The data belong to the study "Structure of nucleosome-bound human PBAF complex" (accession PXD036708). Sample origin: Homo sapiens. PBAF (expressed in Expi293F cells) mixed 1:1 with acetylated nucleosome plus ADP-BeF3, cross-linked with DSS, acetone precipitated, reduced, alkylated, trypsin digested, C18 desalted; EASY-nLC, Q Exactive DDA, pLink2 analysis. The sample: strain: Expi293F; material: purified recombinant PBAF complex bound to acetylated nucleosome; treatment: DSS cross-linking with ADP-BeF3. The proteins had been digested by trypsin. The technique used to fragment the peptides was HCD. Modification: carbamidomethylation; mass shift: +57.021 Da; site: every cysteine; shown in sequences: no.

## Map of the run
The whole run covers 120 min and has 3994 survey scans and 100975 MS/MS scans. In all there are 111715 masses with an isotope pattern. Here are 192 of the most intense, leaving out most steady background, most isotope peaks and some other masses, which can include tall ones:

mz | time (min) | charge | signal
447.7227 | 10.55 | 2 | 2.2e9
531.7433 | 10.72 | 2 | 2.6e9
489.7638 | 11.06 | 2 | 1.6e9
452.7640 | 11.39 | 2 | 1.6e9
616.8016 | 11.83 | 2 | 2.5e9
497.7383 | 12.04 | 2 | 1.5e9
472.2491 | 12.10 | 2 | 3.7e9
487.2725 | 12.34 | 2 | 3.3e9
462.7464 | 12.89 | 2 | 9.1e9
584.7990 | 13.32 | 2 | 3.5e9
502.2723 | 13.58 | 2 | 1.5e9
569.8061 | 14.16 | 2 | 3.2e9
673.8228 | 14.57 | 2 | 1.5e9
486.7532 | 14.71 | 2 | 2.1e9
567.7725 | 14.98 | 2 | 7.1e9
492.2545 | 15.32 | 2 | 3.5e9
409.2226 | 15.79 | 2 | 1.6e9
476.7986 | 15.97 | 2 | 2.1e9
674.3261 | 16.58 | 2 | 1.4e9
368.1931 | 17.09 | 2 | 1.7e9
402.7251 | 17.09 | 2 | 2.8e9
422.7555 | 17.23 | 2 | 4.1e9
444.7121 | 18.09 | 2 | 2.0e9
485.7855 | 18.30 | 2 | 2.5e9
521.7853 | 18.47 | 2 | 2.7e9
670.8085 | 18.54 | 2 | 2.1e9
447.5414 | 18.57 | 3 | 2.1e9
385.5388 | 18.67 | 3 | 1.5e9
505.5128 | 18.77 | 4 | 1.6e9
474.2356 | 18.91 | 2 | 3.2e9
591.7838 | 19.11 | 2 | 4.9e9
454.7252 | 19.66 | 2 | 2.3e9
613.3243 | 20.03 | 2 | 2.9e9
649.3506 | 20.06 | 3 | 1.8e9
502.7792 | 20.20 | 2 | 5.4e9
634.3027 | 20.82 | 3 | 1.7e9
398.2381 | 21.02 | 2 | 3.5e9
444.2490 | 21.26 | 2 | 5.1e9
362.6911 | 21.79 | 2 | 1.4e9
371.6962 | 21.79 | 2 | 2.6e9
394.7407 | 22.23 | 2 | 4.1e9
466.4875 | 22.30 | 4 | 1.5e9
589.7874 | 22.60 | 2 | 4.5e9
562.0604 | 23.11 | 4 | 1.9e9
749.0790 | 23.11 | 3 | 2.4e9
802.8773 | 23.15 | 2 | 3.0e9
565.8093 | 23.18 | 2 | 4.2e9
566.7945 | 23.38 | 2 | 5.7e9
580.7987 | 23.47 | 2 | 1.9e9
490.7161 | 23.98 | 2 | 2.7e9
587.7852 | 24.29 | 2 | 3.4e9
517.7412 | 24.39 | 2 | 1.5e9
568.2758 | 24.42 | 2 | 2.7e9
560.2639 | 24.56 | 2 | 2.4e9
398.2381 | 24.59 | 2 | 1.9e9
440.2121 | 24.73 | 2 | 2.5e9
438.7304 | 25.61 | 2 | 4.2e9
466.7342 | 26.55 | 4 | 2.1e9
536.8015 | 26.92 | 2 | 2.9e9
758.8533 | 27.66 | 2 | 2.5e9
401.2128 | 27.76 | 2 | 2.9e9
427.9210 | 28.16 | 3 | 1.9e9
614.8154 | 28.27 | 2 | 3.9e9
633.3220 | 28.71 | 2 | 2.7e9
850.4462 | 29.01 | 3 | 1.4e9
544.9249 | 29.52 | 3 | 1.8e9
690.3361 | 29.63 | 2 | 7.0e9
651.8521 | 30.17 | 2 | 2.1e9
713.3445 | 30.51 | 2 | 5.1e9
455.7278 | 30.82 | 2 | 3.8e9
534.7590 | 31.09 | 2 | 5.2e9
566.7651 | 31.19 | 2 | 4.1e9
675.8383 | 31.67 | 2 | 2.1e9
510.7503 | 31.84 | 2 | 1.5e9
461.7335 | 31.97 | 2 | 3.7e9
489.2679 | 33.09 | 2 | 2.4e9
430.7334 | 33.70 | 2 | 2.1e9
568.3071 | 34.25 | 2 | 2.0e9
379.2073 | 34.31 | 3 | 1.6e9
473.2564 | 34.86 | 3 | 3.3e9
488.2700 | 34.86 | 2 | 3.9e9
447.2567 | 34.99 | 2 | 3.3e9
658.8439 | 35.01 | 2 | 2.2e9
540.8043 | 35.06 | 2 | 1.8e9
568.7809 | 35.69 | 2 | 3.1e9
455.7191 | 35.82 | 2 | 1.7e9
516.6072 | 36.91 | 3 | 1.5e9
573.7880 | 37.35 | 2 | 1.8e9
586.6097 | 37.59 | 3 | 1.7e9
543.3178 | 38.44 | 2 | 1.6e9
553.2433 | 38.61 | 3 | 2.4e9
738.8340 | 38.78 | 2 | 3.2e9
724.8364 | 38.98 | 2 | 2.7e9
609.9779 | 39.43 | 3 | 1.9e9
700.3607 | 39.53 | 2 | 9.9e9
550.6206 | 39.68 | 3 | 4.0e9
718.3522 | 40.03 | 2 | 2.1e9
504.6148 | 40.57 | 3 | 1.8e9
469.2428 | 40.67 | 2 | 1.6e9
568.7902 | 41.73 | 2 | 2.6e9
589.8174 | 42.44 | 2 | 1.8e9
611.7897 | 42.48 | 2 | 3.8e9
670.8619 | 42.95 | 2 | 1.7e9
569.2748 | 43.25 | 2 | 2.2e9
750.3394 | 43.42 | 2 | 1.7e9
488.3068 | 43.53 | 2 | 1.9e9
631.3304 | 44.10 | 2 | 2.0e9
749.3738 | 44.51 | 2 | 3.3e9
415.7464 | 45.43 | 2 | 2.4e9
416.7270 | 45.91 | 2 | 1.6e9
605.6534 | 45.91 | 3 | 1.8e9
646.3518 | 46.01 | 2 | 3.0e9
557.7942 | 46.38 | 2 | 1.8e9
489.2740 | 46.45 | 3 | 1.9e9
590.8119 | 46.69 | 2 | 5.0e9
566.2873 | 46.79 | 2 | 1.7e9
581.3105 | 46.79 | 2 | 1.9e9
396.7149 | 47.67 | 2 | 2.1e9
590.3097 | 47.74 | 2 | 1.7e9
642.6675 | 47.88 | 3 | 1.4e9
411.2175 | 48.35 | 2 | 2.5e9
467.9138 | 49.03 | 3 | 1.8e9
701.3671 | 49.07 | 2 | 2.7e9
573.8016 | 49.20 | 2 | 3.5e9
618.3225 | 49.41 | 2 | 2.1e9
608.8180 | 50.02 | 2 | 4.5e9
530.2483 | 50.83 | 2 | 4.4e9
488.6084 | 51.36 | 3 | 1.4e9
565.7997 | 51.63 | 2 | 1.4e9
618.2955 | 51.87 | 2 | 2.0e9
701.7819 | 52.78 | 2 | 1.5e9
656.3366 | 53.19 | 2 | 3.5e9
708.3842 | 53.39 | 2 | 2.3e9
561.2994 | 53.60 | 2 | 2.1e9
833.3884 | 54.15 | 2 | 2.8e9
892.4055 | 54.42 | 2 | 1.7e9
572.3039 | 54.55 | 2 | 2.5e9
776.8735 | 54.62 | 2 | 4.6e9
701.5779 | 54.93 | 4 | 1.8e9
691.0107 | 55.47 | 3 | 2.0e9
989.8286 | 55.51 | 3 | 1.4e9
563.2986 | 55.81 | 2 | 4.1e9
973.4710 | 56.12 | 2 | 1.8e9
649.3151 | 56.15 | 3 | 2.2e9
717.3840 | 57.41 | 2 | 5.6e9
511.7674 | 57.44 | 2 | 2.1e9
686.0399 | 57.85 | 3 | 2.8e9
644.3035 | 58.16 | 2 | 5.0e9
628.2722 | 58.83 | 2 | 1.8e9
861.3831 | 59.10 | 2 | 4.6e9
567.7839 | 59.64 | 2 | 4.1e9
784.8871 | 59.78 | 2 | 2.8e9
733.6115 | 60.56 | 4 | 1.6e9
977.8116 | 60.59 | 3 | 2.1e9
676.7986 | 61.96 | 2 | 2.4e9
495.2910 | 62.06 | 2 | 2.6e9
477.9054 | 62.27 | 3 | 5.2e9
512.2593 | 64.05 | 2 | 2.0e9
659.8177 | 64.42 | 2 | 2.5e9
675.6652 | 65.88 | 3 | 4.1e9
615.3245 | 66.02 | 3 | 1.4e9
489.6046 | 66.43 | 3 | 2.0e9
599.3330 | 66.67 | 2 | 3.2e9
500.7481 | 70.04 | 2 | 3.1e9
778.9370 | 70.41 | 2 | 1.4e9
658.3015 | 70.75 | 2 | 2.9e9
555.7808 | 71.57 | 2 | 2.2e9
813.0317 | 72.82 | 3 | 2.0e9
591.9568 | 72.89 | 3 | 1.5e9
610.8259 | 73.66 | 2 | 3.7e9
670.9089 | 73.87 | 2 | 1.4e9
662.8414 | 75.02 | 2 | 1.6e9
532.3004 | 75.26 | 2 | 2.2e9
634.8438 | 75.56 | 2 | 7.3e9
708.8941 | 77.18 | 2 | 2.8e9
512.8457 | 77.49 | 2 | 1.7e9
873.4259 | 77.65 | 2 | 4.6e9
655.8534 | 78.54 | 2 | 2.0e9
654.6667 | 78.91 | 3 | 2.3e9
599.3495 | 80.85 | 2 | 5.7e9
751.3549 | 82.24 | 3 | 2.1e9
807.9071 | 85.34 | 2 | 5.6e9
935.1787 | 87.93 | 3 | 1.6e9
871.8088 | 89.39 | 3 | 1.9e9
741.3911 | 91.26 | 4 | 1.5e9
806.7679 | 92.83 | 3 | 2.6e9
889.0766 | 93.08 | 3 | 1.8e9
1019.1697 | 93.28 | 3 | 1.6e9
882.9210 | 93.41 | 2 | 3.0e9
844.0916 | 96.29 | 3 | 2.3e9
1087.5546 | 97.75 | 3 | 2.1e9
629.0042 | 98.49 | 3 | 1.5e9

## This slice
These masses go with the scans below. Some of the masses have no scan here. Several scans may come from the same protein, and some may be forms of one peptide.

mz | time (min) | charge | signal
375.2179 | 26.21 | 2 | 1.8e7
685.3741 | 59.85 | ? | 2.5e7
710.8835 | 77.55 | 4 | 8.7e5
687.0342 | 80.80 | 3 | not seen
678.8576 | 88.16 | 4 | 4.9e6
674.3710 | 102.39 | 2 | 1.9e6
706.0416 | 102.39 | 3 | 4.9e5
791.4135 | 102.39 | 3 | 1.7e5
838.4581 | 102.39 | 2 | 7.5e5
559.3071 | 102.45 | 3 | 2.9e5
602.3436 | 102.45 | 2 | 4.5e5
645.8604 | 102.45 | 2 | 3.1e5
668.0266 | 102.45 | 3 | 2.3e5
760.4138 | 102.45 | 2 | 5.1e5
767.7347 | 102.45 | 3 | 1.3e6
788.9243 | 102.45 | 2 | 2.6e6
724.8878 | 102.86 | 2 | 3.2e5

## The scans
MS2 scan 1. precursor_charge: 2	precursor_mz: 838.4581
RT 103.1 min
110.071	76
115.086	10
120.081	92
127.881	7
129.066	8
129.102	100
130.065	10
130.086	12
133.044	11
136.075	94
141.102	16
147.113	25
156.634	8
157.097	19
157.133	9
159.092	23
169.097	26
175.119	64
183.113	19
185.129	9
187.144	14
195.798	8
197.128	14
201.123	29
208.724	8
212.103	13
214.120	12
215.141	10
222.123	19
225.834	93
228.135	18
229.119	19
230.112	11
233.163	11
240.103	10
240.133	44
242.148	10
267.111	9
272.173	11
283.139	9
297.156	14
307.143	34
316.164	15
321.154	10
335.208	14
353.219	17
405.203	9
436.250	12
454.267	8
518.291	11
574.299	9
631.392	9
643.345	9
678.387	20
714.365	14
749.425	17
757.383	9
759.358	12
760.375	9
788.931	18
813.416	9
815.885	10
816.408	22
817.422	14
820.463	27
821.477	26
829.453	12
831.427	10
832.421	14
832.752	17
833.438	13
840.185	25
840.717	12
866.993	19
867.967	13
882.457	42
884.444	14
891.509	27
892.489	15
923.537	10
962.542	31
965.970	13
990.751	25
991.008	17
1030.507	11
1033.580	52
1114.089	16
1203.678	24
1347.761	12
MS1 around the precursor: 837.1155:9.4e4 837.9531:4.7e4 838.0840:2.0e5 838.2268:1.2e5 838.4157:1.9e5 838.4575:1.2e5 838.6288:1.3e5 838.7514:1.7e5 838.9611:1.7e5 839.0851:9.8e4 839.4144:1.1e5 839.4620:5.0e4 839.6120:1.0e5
Rank 1: VGATGSGIAAAAAGLAVYR (almost certain, 99%)
Source protein: SWI/SNF complex subunit SMARCC1 (SMARCC1, Q92922)
Ions assigned:
ion	m/z
a2	129.102
immonium Y	136.075
y1	175.119
y11	1033.580
y10	962.542
y8	820.463
y9	891.509
y13	1203.678
y6	678.387
b2	157.097
b3	228.135
y18^2	788.931
y7	749.425
b9	714.365
internal-GAT-H2O	212.103
internal-AAA	214.120
y15	1347.761
parent-H2O^2	829.453
internal-GAT	230.112
internal-GIA	242.148
y2-NH3	321.154
b8	643.345

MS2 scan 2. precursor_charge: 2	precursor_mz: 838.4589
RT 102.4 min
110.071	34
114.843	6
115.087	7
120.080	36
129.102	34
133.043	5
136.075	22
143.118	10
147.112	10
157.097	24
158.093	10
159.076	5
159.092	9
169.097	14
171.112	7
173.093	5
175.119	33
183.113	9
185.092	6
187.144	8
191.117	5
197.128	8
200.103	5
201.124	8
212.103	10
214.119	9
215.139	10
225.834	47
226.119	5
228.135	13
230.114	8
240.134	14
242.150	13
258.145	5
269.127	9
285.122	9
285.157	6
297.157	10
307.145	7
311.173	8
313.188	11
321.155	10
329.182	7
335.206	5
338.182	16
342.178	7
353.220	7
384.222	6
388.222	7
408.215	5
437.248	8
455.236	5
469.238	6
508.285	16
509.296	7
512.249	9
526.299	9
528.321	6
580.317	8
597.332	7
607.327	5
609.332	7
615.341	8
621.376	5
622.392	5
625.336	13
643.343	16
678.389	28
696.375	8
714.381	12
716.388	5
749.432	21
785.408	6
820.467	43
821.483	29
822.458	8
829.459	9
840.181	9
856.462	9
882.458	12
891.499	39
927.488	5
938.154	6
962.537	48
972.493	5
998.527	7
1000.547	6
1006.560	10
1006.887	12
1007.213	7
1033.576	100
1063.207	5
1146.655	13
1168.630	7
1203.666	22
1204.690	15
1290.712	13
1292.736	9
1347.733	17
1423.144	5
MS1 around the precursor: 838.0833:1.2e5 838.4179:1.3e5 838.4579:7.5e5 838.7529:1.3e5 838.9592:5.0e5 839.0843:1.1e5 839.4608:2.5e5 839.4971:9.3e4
The same precursor as scan 1. The peaks in common include that scan's y6, y7, y8, y9, y10, y11, y13 and y15.
Rank 1: VGATGSGIAAAAAGLAVYR (almost certain, 99%)
Source protein: SWI/SNF complex subunit SMARCC1 (SMARCC1, Q92922)
Ions assigned:
ion	m/z
y11	1033.576
y10	962.537
y8	820.467
y9	891.499
a2	129.102
y1	175.119
y6	678.389
b2	157.097
y13	1203.666
immonium Y	136.075
y7	749.432
y15	1347.733
y4	508.285
b8	643.343
y2	338.182
internal-SGI-H2O	240.134
y14	1290.712
internal-GIA	242.150
b3	228.135
y12	1146.655
b8-H2O	625.336
b9	714.381
internal-GIAA	313.188
internal-GAT-H2O	212.103
internal-GI-CO	143.118
y1-NH3	158.093
y2-NH3	321.155
b11	856.462
parent-H2O^2	829.459
b7-H2O	512.249
internal-AAA	214.119
b4-H2O	311.173
internal-GAT	230.114
y3	437.248
a8	615.341
b9-H2O	696.375
internal-GI	171.112
b4	329.182
b15	1168.630
b13	998.527
internal-AAAA	285.157
b10	785.408
b12	927.488
internal-SGI	258.145
y5	621.376
internal-AAG	200.103
internal-AT	173.093
internal-TG	159.076
y16-NH3^2	716.388

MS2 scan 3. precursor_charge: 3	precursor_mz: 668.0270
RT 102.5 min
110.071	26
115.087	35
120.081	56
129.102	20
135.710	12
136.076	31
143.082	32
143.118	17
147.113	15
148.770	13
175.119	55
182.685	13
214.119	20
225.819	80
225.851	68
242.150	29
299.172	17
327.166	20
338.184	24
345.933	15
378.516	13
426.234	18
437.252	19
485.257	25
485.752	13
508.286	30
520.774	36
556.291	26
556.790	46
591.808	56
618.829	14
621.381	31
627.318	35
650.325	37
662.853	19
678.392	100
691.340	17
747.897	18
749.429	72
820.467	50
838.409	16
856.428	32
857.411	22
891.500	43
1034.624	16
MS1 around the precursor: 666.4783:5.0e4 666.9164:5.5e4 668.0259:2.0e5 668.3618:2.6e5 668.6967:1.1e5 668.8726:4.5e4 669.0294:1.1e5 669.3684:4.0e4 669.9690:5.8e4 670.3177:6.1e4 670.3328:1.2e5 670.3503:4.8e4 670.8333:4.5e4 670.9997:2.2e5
Against scan 2, the neutral mass is about 326.16 Da heavier. The peaks in common include that scan's y1, y2, y3, y4, y6, y7, y8 and y9.
Rank 1: PGTAVGATGSGIAAAAAGLAVYR (almost certain, 99%)
Source protein: SWI/SNF complex subunit SMARCC1 (SMARCC1, Q92922)
Ions assigned:
ion	m/z
y6	678.392
y7	749.429
y1	175.119
y8	820.467
y9	891.500
immonium Y	136.076
y4	508.286
internal-GIA	242.150
y2	338.184
internal-AAA	214.119
b4	327.166
y3	437.252
b5	426.234
a4	299.172
b11-H2O	838.409

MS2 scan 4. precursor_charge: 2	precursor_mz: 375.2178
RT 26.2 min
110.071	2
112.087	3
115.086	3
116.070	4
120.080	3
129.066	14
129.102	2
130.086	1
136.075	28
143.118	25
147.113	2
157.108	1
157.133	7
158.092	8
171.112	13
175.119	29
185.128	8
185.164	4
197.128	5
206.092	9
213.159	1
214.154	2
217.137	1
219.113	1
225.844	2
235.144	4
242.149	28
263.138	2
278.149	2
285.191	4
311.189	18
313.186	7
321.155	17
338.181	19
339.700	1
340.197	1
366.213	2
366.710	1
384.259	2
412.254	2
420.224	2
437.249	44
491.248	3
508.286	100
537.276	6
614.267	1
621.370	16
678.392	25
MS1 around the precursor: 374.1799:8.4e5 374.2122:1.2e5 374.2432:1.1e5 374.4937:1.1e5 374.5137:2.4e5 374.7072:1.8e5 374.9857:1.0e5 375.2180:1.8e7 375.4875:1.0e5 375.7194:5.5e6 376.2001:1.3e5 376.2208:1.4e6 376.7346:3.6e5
Against scan 2, this peptide measures about 926.48 Da lighter. The peaks in common include scan 2's y1, y2, y3, y4, y5 and y6. Shifted by that mass: that scan's b15 to 242.149 (b3 here).
Rank 1: AGLAVYR (almost certain, 99%)
Source protein: SWI/SNF complex subunit SMARCC1 (SMARCC1, Q92922)
Ions assigned:
ion	m/z
y4	508.286
y3	437.249
y1	175.119
b3	242.149
immonium Y	136.075
y6	678.392
internal-GL-CO	143.118
y2	338.181
y5^2	311.189
y2-NH3	321.155
y5	621.370
b2	129.066
internal-GL	171.112
y1-NH3	158.092
internal-LA	185.128
b4	313.186
internal-LA-CO	157.133
internal-VY-CO	235.144
a4	285.191
immonium R-NH3	112.087
parent-H2O^2	366.213
y3-NH3	420.224
b5	412.254
a3	214.154
a5	384.259
internal-VY	263.138
y6^2	339.700
y1-H2O	157.108

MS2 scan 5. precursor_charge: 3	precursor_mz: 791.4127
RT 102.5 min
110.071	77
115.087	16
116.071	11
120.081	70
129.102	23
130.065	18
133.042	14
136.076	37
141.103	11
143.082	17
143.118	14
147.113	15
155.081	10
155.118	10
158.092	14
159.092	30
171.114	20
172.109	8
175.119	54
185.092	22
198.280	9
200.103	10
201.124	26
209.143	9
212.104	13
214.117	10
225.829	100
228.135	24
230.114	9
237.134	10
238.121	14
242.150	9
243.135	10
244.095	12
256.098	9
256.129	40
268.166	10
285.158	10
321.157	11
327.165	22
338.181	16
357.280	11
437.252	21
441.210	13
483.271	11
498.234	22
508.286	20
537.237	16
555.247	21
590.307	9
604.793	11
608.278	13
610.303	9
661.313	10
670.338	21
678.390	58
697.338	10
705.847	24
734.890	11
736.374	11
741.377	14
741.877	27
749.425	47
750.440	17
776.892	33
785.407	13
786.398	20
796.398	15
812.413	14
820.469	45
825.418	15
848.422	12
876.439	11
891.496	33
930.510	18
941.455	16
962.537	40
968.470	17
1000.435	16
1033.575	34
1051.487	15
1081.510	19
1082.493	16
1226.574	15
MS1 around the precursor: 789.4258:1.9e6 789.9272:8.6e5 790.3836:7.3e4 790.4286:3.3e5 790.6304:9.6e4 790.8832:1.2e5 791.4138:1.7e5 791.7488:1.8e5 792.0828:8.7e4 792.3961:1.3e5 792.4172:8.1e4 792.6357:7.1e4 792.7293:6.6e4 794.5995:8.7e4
Relative to scan 3, the neutral mass is about 370.16 Da heavier. Shared peaks include that scan's y1, y2, y3, y4, y6, y7, y8 and y9. Shifted by that mass: scan 3's b4 to 697.338 (b10 here), b5 to 796.398 (b11 here).
Rank 1: AAGGGGPGTAVGATGSGIAAAAAGLAVYR (almost certain, 99%)
Source protein: SWI/SNF complex subunit SMARCC1 (SMARCC1, Q92922)
Ions assigned:
ion	m/z
y6	678.390
y1	175.119
y7	749.425
y8	820.469
internal-PGT	256.129
y10	962.537
immonium Y	136.076
y11	1033.575
y9	891.496
internal-AVG	228.135
internal-PGTA	327.165
y3	437.252
y4	508.286
b2	143.082
y2	338.181
a2	115.087
b11	796.398
b17	1226.574
y1-NH3	158.092
internal-GGP	212.104
parent-H2O^3	785.407
b9-H2O	608.278
y2-NH3	321.157
b10	697.338
b3	200.103
internal-AAA	214.117
internal-GTA	230.114
internal-GIA	242.150
a3	172.109

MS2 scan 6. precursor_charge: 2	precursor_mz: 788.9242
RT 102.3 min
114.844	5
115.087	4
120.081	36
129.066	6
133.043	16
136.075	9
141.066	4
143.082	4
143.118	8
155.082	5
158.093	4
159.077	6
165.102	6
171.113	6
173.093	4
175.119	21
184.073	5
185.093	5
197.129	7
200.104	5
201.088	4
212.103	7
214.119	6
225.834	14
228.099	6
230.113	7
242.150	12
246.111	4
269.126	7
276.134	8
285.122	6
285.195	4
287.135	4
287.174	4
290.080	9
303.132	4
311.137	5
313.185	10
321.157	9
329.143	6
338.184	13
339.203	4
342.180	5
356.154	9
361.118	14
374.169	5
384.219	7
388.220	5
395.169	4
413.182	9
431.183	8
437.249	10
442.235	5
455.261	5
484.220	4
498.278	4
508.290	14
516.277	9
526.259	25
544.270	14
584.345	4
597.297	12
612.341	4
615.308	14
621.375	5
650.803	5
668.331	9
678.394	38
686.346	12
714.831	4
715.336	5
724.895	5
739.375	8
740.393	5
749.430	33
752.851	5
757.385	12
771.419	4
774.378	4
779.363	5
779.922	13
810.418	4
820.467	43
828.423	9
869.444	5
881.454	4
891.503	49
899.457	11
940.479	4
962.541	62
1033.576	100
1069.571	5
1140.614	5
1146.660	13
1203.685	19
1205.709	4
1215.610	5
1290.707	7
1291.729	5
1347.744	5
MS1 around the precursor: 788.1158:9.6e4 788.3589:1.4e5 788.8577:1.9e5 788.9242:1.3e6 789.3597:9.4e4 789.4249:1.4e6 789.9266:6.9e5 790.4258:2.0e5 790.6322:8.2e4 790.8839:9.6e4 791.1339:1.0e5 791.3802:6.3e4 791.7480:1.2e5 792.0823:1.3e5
Compared with scan 1, the neutral mass is about 99.07 Da lighter. The peaks in common include scan 1's y6, y7, y8, y9, y10, y11, y13 and y15. Moved by the same mass: that scan's b3 to 129.066 (b2 here), b8 to 544.270 (b7 here), b9 to 615.308 (b8 here).
Rank 1: GATGSGIAAAAAGLAVYR (almost certain, 99%)
Source protein: SWI/SNF complex subunit SMARCC1 (SMARCC1, Q92922)
Ions assigned:
ion	m/z
y11	1033.576
y10	962.541
y9	891.503
y8	820.467
y6	678.394
y7	749.430
b7-H2O	526.259
y1	175.119
y13	1203.685
b7	544.270
y4	508.290
b8	615.308
y2	338.184
parent-H2O^2	779.922
y12	1146.660
b8-H2O	597.297
b10	757.385
internal-GIA	242.150
b9	686.346
b12	899.457
internal-GIAA	313.185
y3	437.249
b6-H2O	413.182
immonium Y	136.075
y2-NH3	321.157
b9-H2O	668.331
b11	828.423
b5-H2O	356.154
a7	516.277
internal-GI-CO	143.118
b10-H2O	739.375
b6	431.183
b3-H2O	212.103
b3	230.113
b4-H2O	269.126
y14	1290.707
internal-TG	159.077
internal-AAA	214.119
internal-GI	171.113
internal-TGS-H2O	228.099
b2	129.066
y16^2	724.895
b15	1140.614
y5	621.375
internal-AAG	200.104
b5	374.169
internal-AT-H2O	155.082
b14	1069.571
y15	1347.744
internal-AA	143.082
internal-TG-H2O	141.066
b4	287.135
internal-TGS	246.111
b11-H2O	810.418
internal-AT	173.093
b12-H2O	881.454
y1-NH3	158.093
internal-AA-CO	115.087
internal-TGSG	303.132

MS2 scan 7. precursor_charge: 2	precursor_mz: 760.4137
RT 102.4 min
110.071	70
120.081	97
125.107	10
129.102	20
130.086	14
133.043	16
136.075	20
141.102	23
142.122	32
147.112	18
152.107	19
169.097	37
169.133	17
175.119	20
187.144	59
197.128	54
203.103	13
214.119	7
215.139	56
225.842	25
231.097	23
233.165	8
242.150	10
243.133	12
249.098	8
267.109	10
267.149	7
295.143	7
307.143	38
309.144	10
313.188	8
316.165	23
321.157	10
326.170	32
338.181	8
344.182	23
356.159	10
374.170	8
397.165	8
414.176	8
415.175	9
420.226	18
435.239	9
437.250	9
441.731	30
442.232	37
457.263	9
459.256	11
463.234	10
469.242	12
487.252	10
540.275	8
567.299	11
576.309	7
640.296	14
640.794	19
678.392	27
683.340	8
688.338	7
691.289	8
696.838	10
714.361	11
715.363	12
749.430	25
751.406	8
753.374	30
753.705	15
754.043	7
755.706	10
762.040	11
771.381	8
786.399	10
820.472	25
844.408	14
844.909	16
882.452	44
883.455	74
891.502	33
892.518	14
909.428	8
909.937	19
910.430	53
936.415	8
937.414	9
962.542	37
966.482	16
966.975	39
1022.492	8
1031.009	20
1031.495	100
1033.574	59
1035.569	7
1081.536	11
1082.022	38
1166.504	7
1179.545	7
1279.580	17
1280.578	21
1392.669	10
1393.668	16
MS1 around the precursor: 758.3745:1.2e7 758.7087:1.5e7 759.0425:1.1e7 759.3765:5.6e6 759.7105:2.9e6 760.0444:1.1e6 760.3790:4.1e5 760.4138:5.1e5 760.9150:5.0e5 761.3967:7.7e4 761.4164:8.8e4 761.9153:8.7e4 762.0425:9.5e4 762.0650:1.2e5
Against scan 6, this peptide measures about 57.02 Da lighter. The two peak together, so the shorter may have broken off the longer in the ion source. Shared peaks include scan 6's y2, y3, y6, y7, y8, y9, y10 and y11. Shifted by that mass: that scan's b6 to 374.170 (b5 here), b7 to 487.252 (b6 here).
Rank 1: ATGSGIAAAAAGLAVYR (almost certain, 99%)
Source protein: SWI/SNF complex subunit SMARCC1 (SMARCC1, Q92922)
Ions assigned:
ion	m/z
y11	1033.574
y10	962.542
y9	891.502
y6	678.392
y8	820.472
y7	749.430
y1	175.119
immonium Y	136.075
y3-NH3	420.226
b6-H2O	469.242
a6	459.256
b6	487.252
b5-H2O	356.159
y2-NH3	321.157
y3	437.250
b7-H2O	540.275
parent-H2O^2	751.406
b5	374.170
y2	338.181

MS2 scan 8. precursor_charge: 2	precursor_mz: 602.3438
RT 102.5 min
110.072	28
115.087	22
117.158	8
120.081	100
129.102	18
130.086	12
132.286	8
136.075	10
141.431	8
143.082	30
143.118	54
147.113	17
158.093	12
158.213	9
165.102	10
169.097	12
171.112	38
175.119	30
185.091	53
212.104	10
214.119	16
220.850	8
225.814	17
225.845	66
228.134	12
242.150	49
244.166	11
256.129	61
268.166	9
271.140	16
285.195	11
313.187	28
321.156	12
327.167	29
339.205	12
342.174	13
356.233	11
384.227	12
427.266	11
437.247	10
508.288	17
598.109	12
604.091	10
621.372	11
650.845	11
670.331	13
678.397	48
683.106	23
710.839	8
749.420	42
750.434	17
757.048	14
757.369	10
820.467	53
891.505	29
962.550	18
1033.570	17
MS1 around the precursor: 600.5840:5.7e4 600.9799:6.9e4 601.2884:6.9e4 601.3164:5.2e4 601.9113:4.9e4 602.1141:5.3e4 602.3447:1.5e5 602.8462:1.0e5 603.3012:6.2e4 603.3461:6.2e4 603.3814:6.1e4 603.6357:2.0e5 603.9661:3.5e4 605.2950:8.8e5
Compared with scan 7, the neutral mass is about 316.14 Da lighter. The two peak together, so the shorter may have broken off the longer in the ion source. Shared peaks include that scan's y1, y3, y6, y7, y8, y9, y10 and y11. Shifted by that mass: scan 7's b6 to 171.112 (b2 here).
Rank 1: GIAAAAAGLAVYR (almost certain, 99%)
Source protein: SWI/SNF complex subunit SMARCC1 (SMARCC1, Q92922)
Ions assigned:
ion	m/z
a2	143.118
y8	820.467
b3	242.150
y6	678.397
y7	749.420
b2	171.112
y1	175.119
y9	891.505
b4	313.187
y10	962.550
y11	1033.570
y4	508.288
internal-AAA	214.119
internal-AAAG	271.140
b5	384.227
y2-NH3	321.156
y1-NH3	158.093
y5	621.372
immonium Y	136.075
y3	437.247

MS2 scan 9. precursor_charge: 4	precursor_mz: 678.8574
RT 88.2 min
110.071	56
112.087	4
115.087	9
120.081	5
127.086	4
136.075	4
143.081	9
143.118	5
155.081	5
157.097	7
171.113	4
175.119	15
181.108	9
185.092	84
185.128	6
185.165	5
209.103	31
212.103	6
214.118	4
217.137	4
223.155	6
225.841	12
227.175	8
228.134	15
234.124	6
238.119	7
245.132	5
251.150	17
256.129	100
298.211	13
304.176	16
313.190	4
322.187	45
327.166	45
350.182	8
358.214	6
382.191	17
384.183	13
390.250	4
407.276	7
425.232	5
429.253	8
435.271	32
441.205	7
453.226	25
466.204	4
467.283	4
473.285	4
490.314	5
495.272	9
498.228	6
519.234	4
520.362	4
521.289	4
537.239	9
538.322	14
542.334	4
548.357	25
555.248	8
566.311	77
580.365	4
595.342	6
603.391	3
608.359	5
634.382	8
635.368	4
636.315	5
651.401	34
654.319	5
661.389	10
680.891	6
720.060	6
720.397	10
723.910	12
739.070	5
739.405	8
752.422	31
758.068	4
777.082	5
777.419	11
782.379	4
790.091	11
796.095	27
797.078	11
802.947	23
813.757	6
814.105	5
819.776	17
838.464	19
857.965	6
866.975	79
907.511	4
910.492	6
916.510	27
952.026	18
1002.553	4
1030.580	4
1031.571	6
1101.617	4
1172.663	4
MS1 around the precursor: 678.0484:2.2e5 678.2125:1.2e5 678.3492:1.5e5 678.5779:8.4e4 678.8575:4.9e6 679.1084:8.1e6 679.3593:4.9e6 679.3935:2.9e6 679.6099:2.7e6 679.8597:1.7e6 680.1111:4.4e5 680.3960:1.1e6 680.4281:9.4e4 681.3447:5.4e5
Rank 1: [Acetyl]-AAAAGGGGPGTAVGATGSGIAAAAAGLAVYRR (almost certain, 99%)
Source protein: SWI/SNF complex subunit SMARCC1 (SMARCC1, Q92922)
Ions assigned:
ion	m/z
b3	256.129
b2	185.092
y19^2	866.975
b4	327.166
y16^2	752.422
y20^2	916.510
y28^3	796.095
y17^2	802.947
y18^2	838.464
y21^2	952.026
y29^3	819.776
y1	175.119
a3	228.134
b5	384.183
y15^2	723.910
y27^3+i	777.419
y24^3+i	720.397
internal-AA	143.081
b8-H2O	537.239
internal-AA-CO	115.087
b8	555.248
y25^3+i	739.405
a2	157.097
b6	441.205
b3-H2O	238.119
y19-H2O^2	857.965
internal-IA	185.128
y24^3	720.060
b7	498.228
internal-GGP	212.103
y12^2	595.342
y27^3	777.082
internal-AV-CO	143.118
y25^3	739.070
internal-GP	155.081
immonium Y	136.075
y20-H2O^2	907.511
y26^3	758.068
y22^2	1002.553
internal-AAA	214.118
internal-GP-CO	127.086
internal-AV	171.113
y11-NH3	1101.617
y10-NH3	1030.580
immonium R-NH3	112.087

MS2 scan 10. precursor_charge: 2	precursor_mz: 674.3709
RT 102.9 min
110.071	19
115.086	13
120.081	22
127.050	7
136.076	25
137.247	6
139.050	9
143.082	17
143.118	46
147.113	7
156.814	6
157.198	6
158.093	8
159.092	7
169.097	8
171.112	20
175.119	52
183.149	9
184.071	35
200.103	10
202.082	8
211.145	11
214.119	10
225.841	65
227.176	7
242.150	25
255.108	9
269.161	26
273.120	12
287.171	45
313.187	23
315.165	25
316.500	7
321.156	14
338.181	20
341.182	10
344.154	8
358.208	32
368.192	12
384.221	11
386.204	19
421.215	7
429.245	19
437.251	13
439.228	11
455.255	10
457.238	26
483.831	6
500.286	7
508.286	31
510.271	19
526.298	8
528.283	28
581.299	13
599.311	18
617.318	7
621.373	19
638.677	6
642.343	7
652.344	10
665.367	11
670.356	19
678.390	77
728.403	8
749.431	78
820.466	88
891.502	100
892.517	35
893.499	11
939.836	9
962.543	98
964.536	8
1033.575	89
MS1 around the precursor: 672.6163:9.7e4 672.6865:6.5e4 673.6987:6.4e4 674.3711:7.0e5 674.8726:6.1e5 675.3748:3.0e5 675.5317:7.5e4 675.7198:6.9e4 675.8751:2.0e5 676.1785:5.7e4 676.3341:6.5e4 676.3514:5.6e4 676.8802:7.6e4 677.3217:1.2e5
Compared with scan 8, the neutral mass is about 144.05 Da heavier. The peaks in common include scan 8's y4, y5, y6, y7, y8, y9, y10 and y11. Shifted by that mass: that scan's b2 to 315.165 (b4 here), b3 to 386.204 (b5 here), b4 to 457.238 (b6 here), b5 to 528.283 (b7 here).
Rank 1: GSGIAAAAAGLAVYR (almost certain, 99%)
Source protein: SWI/SNF complex subunit SMARCC1 (SMARCC1, Q92922)
Ions assigned:
ion	m/z
y9	891.502
y10	962.543
y11	1033.575
y8	820.466
y7	749.431
y6	678.390
y1	175.119
internal-GI-CO	143.118
a4	287.171
b3-H2O	184.071
a5	358.208
y4	508.286
b7	528.283
b6	457.238
b4	315.165
immonium Y	136.076
internal-GIA	242.150
internal-GIAA	313.187
internal-GI	171.112
y2	338.181
b9	670.356
b7-H2O	510.271
a6	429.245
b5	386.204
y5	621.373
b8	599.311
internal-AA	143.082
y2-NH3	321.156
internal-AA-CO	115.086
b8-H2O	581.299
y3	437.251
b5-H2O	368.192
parent-H2O^2	665.367
b6-H2O	439.228
internal-AAA	214.119
internal-AAG	200.103
b9-H2O	652.344
b3	202.082
y1-NH3	158.093
b2-H2O	127.050

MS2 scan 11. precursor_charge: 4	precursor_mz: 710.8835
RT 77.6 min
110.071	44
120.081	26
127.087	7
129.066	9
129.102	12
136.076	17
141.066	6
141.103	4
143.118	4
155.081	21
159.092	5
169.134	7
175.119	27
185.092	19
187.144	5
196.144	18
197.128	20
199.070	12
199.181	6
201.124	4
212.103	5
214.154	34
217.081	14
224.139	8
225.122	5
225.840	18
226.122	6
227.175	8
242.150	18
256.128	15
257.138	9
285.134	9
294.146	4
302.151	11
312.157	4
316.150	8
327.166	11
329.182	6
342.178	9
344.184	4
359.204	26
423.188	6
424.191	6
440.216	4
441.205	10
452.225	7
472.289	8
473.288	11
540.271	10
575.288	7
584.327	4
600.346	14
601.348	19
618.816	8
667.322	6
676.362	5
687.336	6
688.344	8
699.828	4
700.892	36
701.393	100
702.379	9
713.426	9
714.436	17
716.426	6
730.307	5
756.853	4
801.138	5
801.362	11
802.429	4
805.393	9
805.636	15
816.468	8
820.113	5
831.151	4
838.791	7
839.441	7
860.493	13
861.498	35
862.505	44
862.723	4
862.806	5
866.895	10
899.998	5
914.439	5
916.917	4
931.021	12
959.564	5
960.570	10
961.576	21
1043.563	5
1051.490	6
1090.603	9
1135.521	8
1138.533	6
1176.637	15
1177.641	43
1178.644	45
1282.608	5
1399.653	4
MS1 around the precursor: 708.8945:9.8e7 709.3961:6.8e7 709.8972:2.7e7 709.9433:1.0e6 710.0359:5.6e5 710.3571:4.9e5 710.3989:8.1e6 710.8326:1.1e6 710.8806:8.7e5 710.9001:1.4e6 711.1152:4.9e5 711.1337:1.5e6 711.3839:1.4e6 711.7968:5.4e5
Rank 1: [Acetyl]-AAAAGGGGPGTAVGATGSGIAAAAAGLAVYRRK (less likely, 35%)
Source protein: SWI/SNF complex subunit SMARCC1 (SMARCC1, Q92922), if the peptide is right
Ions assigned:
ion	m/z
b2	185.092
immonium Y	136.076
b3	256.128
y20^2	931.021
y1-H2O	129.102
y8-NH3^2	473.288
b4	327.166
b6	441.205
y17^2	816.468
y29^3	838.791

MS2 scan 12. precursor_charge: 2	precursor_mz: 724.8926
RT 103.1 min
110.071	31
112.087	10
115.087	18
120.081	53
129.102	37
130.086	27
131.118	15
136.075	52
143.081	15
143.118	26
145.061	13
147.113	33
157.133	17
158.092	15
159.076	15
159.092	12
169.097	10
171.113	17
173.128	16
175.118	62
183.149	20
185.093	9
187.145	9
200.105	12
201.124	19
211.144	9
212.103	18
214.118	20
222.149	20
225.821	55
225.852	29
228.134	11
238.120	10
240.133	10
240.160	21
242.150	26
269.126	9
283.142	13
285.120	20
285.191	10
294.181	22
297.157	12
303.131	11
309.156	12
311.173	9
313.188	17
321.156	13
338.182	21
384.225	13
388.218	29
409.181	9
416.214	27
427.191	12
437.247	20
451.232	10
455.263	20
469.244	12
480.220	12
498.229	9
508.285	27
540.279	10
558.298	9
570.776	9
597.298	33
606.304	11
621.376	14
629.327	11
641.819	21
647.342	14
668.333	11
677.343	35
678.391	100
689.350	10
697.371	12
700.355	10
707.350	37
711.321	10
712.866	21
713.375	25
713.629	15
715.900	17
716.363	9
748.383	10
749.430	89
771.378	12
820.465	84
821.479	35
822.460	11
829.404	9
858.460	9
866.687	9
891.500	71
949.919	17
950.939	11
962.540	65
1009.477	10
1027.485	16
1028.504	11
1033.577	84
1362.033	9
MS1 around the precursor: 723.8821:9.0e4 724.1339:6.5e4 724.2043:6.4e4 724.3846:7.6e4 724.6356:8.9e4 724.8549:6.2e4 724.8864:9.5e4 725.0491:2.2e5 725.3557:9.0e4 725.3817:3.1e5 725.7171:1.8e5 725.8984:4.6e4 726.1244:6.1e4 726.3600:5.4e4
Compared with scan 7, the neutral mass is about 71.04 Da lighter. The peaks in common include scan 7's y2, y3, y6, y7, y8, y9, y10 and y11. Moved by the same mass: that scan's b5 to 303.131 (b4 here), b6 to 416.214 (b5 here).
Rank 1: TGSGIAAAAAGLAVYR (almost certain, 99%)
Source protein: SWI/SNF complex subunit SMARCC1 (SMARCC1, Q92922)
Ions assigned:
ion	m/z
y6	678.391
y7	749.430
y8	820.465
y11	1033.577
y9	891.500
y10	962.540
y1	175.118
immonium Y	136.075
a5	388.218
b5	416.214
y4	508.285
internal-GIA	242.150
y2	338.182
internal-AAA	214.118
b4-H2O	285.120
y3	437.247
internal-GIAA	313.188
parent-H2O^2	715.900
y1-NH3	158.092
b2	159.076
y5	621.376
y2-NH3	321.156
internal-AAG	200.105
b6-H2O	469.244
b8	629.327
b4	303.131
b9	700.355
b7-H2O	540.279
immonium R-NH3	112.087

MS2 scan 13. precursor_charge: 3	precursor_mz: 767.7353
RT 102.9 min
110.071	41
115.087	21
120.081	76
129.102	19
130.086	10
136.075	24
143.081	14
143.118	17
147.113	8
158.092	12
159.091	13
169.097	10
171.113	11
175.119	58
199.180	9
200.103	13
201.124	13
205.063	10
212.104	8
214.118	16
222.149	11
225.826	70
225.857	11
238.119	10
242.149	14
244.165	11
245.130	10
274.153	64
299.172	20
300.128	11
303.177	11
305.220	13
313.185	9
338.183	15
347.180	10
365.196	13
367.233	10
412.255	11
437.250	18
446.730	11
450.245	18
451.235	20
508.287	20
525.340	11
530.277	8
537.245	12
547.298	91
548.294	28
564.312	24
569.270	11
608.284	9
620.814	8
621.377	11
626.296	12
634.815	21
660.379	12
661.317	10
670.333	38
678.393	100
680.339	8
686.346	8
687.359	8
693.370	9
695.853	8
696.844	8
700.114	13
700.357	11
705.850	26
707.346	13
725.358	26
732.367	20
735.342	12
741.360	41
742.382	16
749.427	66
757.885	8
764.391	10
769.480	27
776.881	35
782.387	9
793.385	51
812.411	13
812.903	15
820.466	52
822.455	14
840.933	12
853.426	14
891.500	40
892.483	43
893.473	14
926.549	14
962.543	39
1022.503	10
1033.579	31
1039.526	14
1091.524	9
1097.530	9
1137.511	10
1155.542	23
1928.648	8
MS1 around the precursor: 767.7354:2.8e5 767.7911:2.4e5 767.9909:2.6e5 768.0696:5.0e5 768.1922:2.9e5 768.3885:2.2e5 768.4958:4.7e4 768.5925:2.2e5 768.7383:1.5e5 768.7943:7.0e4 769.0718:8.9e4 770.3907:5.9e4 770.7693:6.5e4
Relative to scan 5, the neutral mass is about 71.03 Da lighter. Recurring here: scan 5's y3, y4, y6, y7, y8, y9, y10 and y11. Shifted by that mass: that scan's b10 to 626.296 (b9 here), b11 to 725.358 (b10 here), b17 to 1155.542 (b16 here).
Rank 1: AGGGGPGTAVGATGSGIAAAAAGLAVYR (almost certain, 99%)
Source protein: SWI/SNF complex subunit SMARCC1 (SMARCC1, Q92922)
Ions assigned:
ion	m/z
y6	678.393
y7	749.427
y1	175.119
y8	820.466
y9	891.500
y10	962.543
y11	1033.579
b10	725.358
immonium Y	136.075
b16	1155.542
y4	508.287
internal-AVGA	299.172
y3	437.250
internal-AAA	214.118
y2	338.183
b12	853.426
internal-GIA	242.149
internal-AAG	200.103
b10-H2O	707.346
b9	626.296
a3	158.092
b8-H2O	537.245
b5	300.128
y5	621.377
b11	782.387
b9-H2O	608.284
internal-GIAA	313.185
internal-GGP	212.104

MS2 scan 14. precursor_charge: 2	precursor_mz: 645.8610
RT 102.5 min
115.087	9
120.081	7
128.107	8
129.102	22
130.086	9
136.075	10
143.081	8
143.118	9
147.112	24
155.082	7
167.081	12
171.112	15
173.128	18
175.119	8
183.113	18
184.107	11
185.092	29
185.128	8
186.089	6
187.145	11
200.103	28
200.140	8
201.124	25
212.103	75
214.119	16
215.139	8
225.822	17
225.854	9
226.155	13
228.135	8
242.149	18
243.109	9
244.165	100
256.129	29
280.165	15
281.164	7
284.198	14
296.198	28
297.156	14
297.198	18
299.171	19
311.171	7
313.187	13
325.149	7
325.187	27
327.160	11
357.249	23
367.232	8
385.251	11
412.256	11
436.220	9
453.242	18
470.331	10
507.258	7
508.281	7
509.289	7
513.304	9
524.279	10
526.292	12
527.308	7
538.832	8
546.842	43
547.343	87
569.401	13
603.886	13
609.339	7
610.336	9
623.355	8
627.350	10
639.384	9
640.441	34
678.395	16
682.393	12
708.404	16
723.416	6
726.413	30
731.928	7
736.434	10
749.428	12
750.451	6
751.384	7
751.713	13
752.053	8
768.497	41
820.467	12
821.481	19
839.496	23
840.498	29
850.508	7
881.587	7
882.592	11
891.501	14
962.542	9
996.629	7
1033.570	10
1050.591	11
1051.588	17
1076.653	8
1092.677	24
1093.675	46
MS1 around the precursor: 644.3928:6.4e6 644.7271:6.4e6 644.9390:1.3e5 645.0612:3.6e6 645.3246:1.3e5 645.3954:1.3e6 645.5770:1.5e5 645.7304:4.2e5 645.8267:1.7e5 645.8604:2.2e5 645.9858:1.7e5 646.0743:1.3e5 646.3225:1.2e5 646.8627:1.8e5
Compared with scan 10, this peptide measures about 57.02 Da lighter. Shared peaks include that scan's y1, y4, y6, y7, y8, y9, y10 and y11.
Rank 1: SGIAAAAAGLAVYR (highly likely, 90%)
Source protein: SWI/SNF complex subunit SMARCC1 (SMARCC1, Q92922)
Ions assigned:
ion	m/z
b6-H2O	453.242
y6	678.395
y9	891.501
y7	749.428
y8	820.467
b7-H2O	524.279
y11	1033.570
immonium Y	136.075
y10	962.542
y1	175.119
y4	508.281
b4-H2O	311.171

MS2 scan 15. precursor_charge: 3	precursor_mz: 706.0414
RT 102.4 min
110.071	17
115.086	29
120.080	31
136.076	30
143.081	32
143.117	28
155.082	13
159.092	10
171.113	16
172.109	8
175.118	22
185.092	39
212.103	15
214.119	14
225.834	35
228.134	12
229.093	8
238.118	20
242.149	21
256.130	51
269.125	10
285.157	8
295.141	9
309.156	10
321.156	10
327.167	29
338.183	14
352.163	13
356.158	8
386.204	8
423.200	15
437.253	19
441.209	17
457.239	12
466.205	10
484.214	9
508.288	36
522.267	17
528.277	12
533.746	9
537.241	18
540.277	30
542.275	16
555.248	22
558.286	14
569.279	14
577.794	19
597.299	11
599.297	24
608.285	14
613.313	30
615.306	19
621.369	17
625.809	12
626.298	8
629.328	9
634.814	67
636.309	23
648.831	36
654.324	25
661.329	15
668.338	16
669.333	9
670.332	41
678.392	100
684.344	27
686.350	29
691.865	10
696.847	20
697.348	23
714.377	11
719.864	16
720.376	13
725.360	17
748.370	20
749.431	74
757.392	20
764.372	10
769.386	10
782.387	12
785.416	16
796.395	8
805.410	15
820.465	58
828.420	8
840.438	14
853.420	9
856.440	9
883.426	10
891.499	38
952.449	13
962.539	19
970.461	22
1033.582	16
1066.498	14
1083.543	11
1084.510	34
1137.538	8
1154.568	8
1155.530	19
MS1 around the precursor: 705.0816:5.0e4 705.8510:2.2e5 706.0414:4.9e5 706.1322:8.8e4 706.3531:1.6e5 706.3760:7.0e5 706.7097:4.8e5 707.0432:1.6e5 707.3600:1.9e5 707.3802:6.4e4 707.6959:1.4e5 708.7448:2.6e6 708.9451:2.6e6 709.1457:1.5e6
Compared with scan 3, this peptide measures about 114.04 Da heavier. Shared peaks include that scan's y1, y2, y3, y4, y6, y7, y8 and y9. Shifted by that mass: that scan's b4 to 441.209 (b6 here), b5 to 540.277 (b7 here).
Rank 1: GGPGTAVGATGSGIAAAAAGLAVYR (almost certain, 99%)
Source protein: SWI/SNF complex subunit SMARCC1 (SMARCC1, Q92922)
Ions assigned:
ion	m/z
y6	678.392
y7	749.431
y8	820.465
internal-PGT	256.130
y9	891.499
y4	508.288
immonium Y	136.076
b7	540.277
internal-PGTA	327.167
y1	175.118
b13	970.461
internal-GIA	242.149
internal-PGT-H2O	238.118
y3	437.253
y10	962.539
b7-H2O	522.267
b6	441.209
y5	621.369
b9	668.338
y11	1033.582
b3	212.103
b6-H2O	423.200
y2	338.183
internal-AAA	214.119
b13-H2O	952.449
b5-H2O	352.163
internal-AVG	228.134
b8	597.299
b14	1083.543
b4	269.125
y2-NH3	321.156
b10	769.386
internal-AAAA	285.157
b15	1154.568

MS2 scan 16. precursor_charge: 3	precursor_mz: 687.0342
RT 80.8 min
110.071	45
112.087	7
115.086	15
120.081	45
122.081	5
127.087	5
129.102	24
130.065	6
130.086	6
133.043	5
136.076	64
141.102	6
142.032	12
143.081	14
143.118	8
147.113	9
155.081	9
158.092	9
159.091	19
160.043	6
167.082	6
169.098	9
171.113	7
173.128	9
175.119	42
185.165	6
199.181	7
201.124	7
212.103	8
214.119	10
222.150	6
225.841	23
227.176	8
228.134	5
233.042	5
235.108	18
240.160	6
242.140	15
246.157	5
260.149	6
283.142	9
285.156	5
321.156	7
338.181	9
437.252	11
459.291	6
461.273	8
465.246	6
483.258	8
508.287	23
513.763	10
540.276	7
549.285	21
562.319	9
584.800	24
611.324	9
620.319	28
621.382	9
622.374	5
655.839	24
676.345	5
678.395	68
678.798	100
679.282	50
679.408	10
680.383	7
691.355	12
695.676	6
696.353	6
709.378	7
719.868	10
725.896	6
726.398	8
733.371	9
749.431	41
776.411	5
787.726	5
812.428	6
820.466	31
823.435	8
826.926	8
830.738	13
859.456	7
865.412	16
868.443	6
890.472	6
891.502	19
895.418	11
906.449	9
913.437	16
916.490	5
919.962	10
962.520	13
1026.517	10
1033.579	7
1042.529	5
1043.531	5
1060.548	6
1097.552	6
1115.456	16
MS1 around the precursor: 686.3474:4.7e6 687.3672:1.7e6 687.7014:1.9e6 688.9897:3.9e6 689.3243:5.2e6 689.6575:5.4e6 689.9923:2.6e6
Compared with scan 3, this peptide measures about 57.02 Da heavier. Recurring here: that scan's y1, y2, y3, y4, y6, y7, y8 and y9. Moved by the same mass: scan 3's b5 to 483.258 (b6 here).
Rank 1: GPGTAVGATGSGIAAAAAGLAVYR (almost certain, 98%)
Source protein: SWI/SNF complex subunit SMARCC1 (SMARCC1, Q92922)
Ions assigned:
ion	m/z
y6	678.395
immonium Y	136.076
y1	175.119
y7	749.431
y8	820.466
y4	508.287
y9	891.502
b12	913.437
b12-H2O	895.418
y3	437.252
b13	1026.517
internal-AAA	214.119
y2	338.181
y1-NH3	158.092
b2	155.081
b3	212.103
b6	483.258
y2-NH3	321.156
immonium R-NH3	112.087
b7	540.276
y11	1033.579
b6-H2O	465.246
b14	1097.552
internal-AAAA	285.156
a2	127.087
internal-AVG	228.134

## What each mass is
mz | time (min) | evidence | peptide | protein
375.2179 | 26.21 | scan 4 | AGLAVYR | SMARCC1
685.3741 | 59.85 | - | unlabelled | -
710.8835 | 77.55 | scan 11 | [Acetyl]-AAAAGGGGPGTAVGATGSGIAAAAAGLAVYRRK (only a guess) | SMARCC1, if the peptide is right
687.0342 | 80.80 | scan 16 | GPGTAVGATGSGIAAAAAGLAVYR | SMARCC1
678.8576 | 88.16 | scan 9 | [Acetyl]-AAAAGGGGPGTAVGATGSGIAAAAAGLAVYRR | SMARCC1
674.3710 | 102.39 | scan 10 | GSGIAAAAAGLAVYR | SMARCC1
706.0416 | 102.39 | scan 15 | GGPGTAVGATGSGIAAAAAGLAVYR | SMARCC1
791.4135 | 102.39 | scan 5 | AAGGGGPGTAVGATGSGIAAAAAGLAVYR | SMARCC1
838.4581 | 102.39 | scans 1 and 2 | VGATGSGIAAAAAGLAVYR | SMARCC1
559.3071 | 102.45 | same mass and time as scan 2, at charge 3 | VGATGSGIAAAAAGLAVYR | SMARCC1
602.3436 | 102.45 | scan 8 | GIAAAAAGLAVYR | SMARCC1
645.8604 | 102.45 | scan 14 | SGIAAAAAGLAVYR | SMARCC1
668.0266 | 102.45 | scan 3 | PGTAVGATGSGIAAAAAGLAVYR | SMARCC1
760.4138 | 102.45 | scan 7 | ATGSGIAAAAAGLAVYR | SMARCC1
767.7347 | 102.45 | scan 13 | AGGGGPGTAVGATGSGIAAAAAGLAVYR | SMARCC1
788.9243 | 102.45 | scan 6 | GATGSGIAAAAAGLAVYR | SMARCC1
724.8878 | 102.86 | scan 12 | TGSGIAAAAAGLAVYR | SMARCC1

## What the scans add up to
- Scans 1, 2, 3, 4, 5, 6, 7, 8, 9, 10, 12, 13, 14, 15 and 16: 14 peptides of SWI/SNF complex subunit SMARCC1 (SMARCC1, Q92922). These scans cover residues 2-33 of its 1105 residues. Scan 11 may belong here too.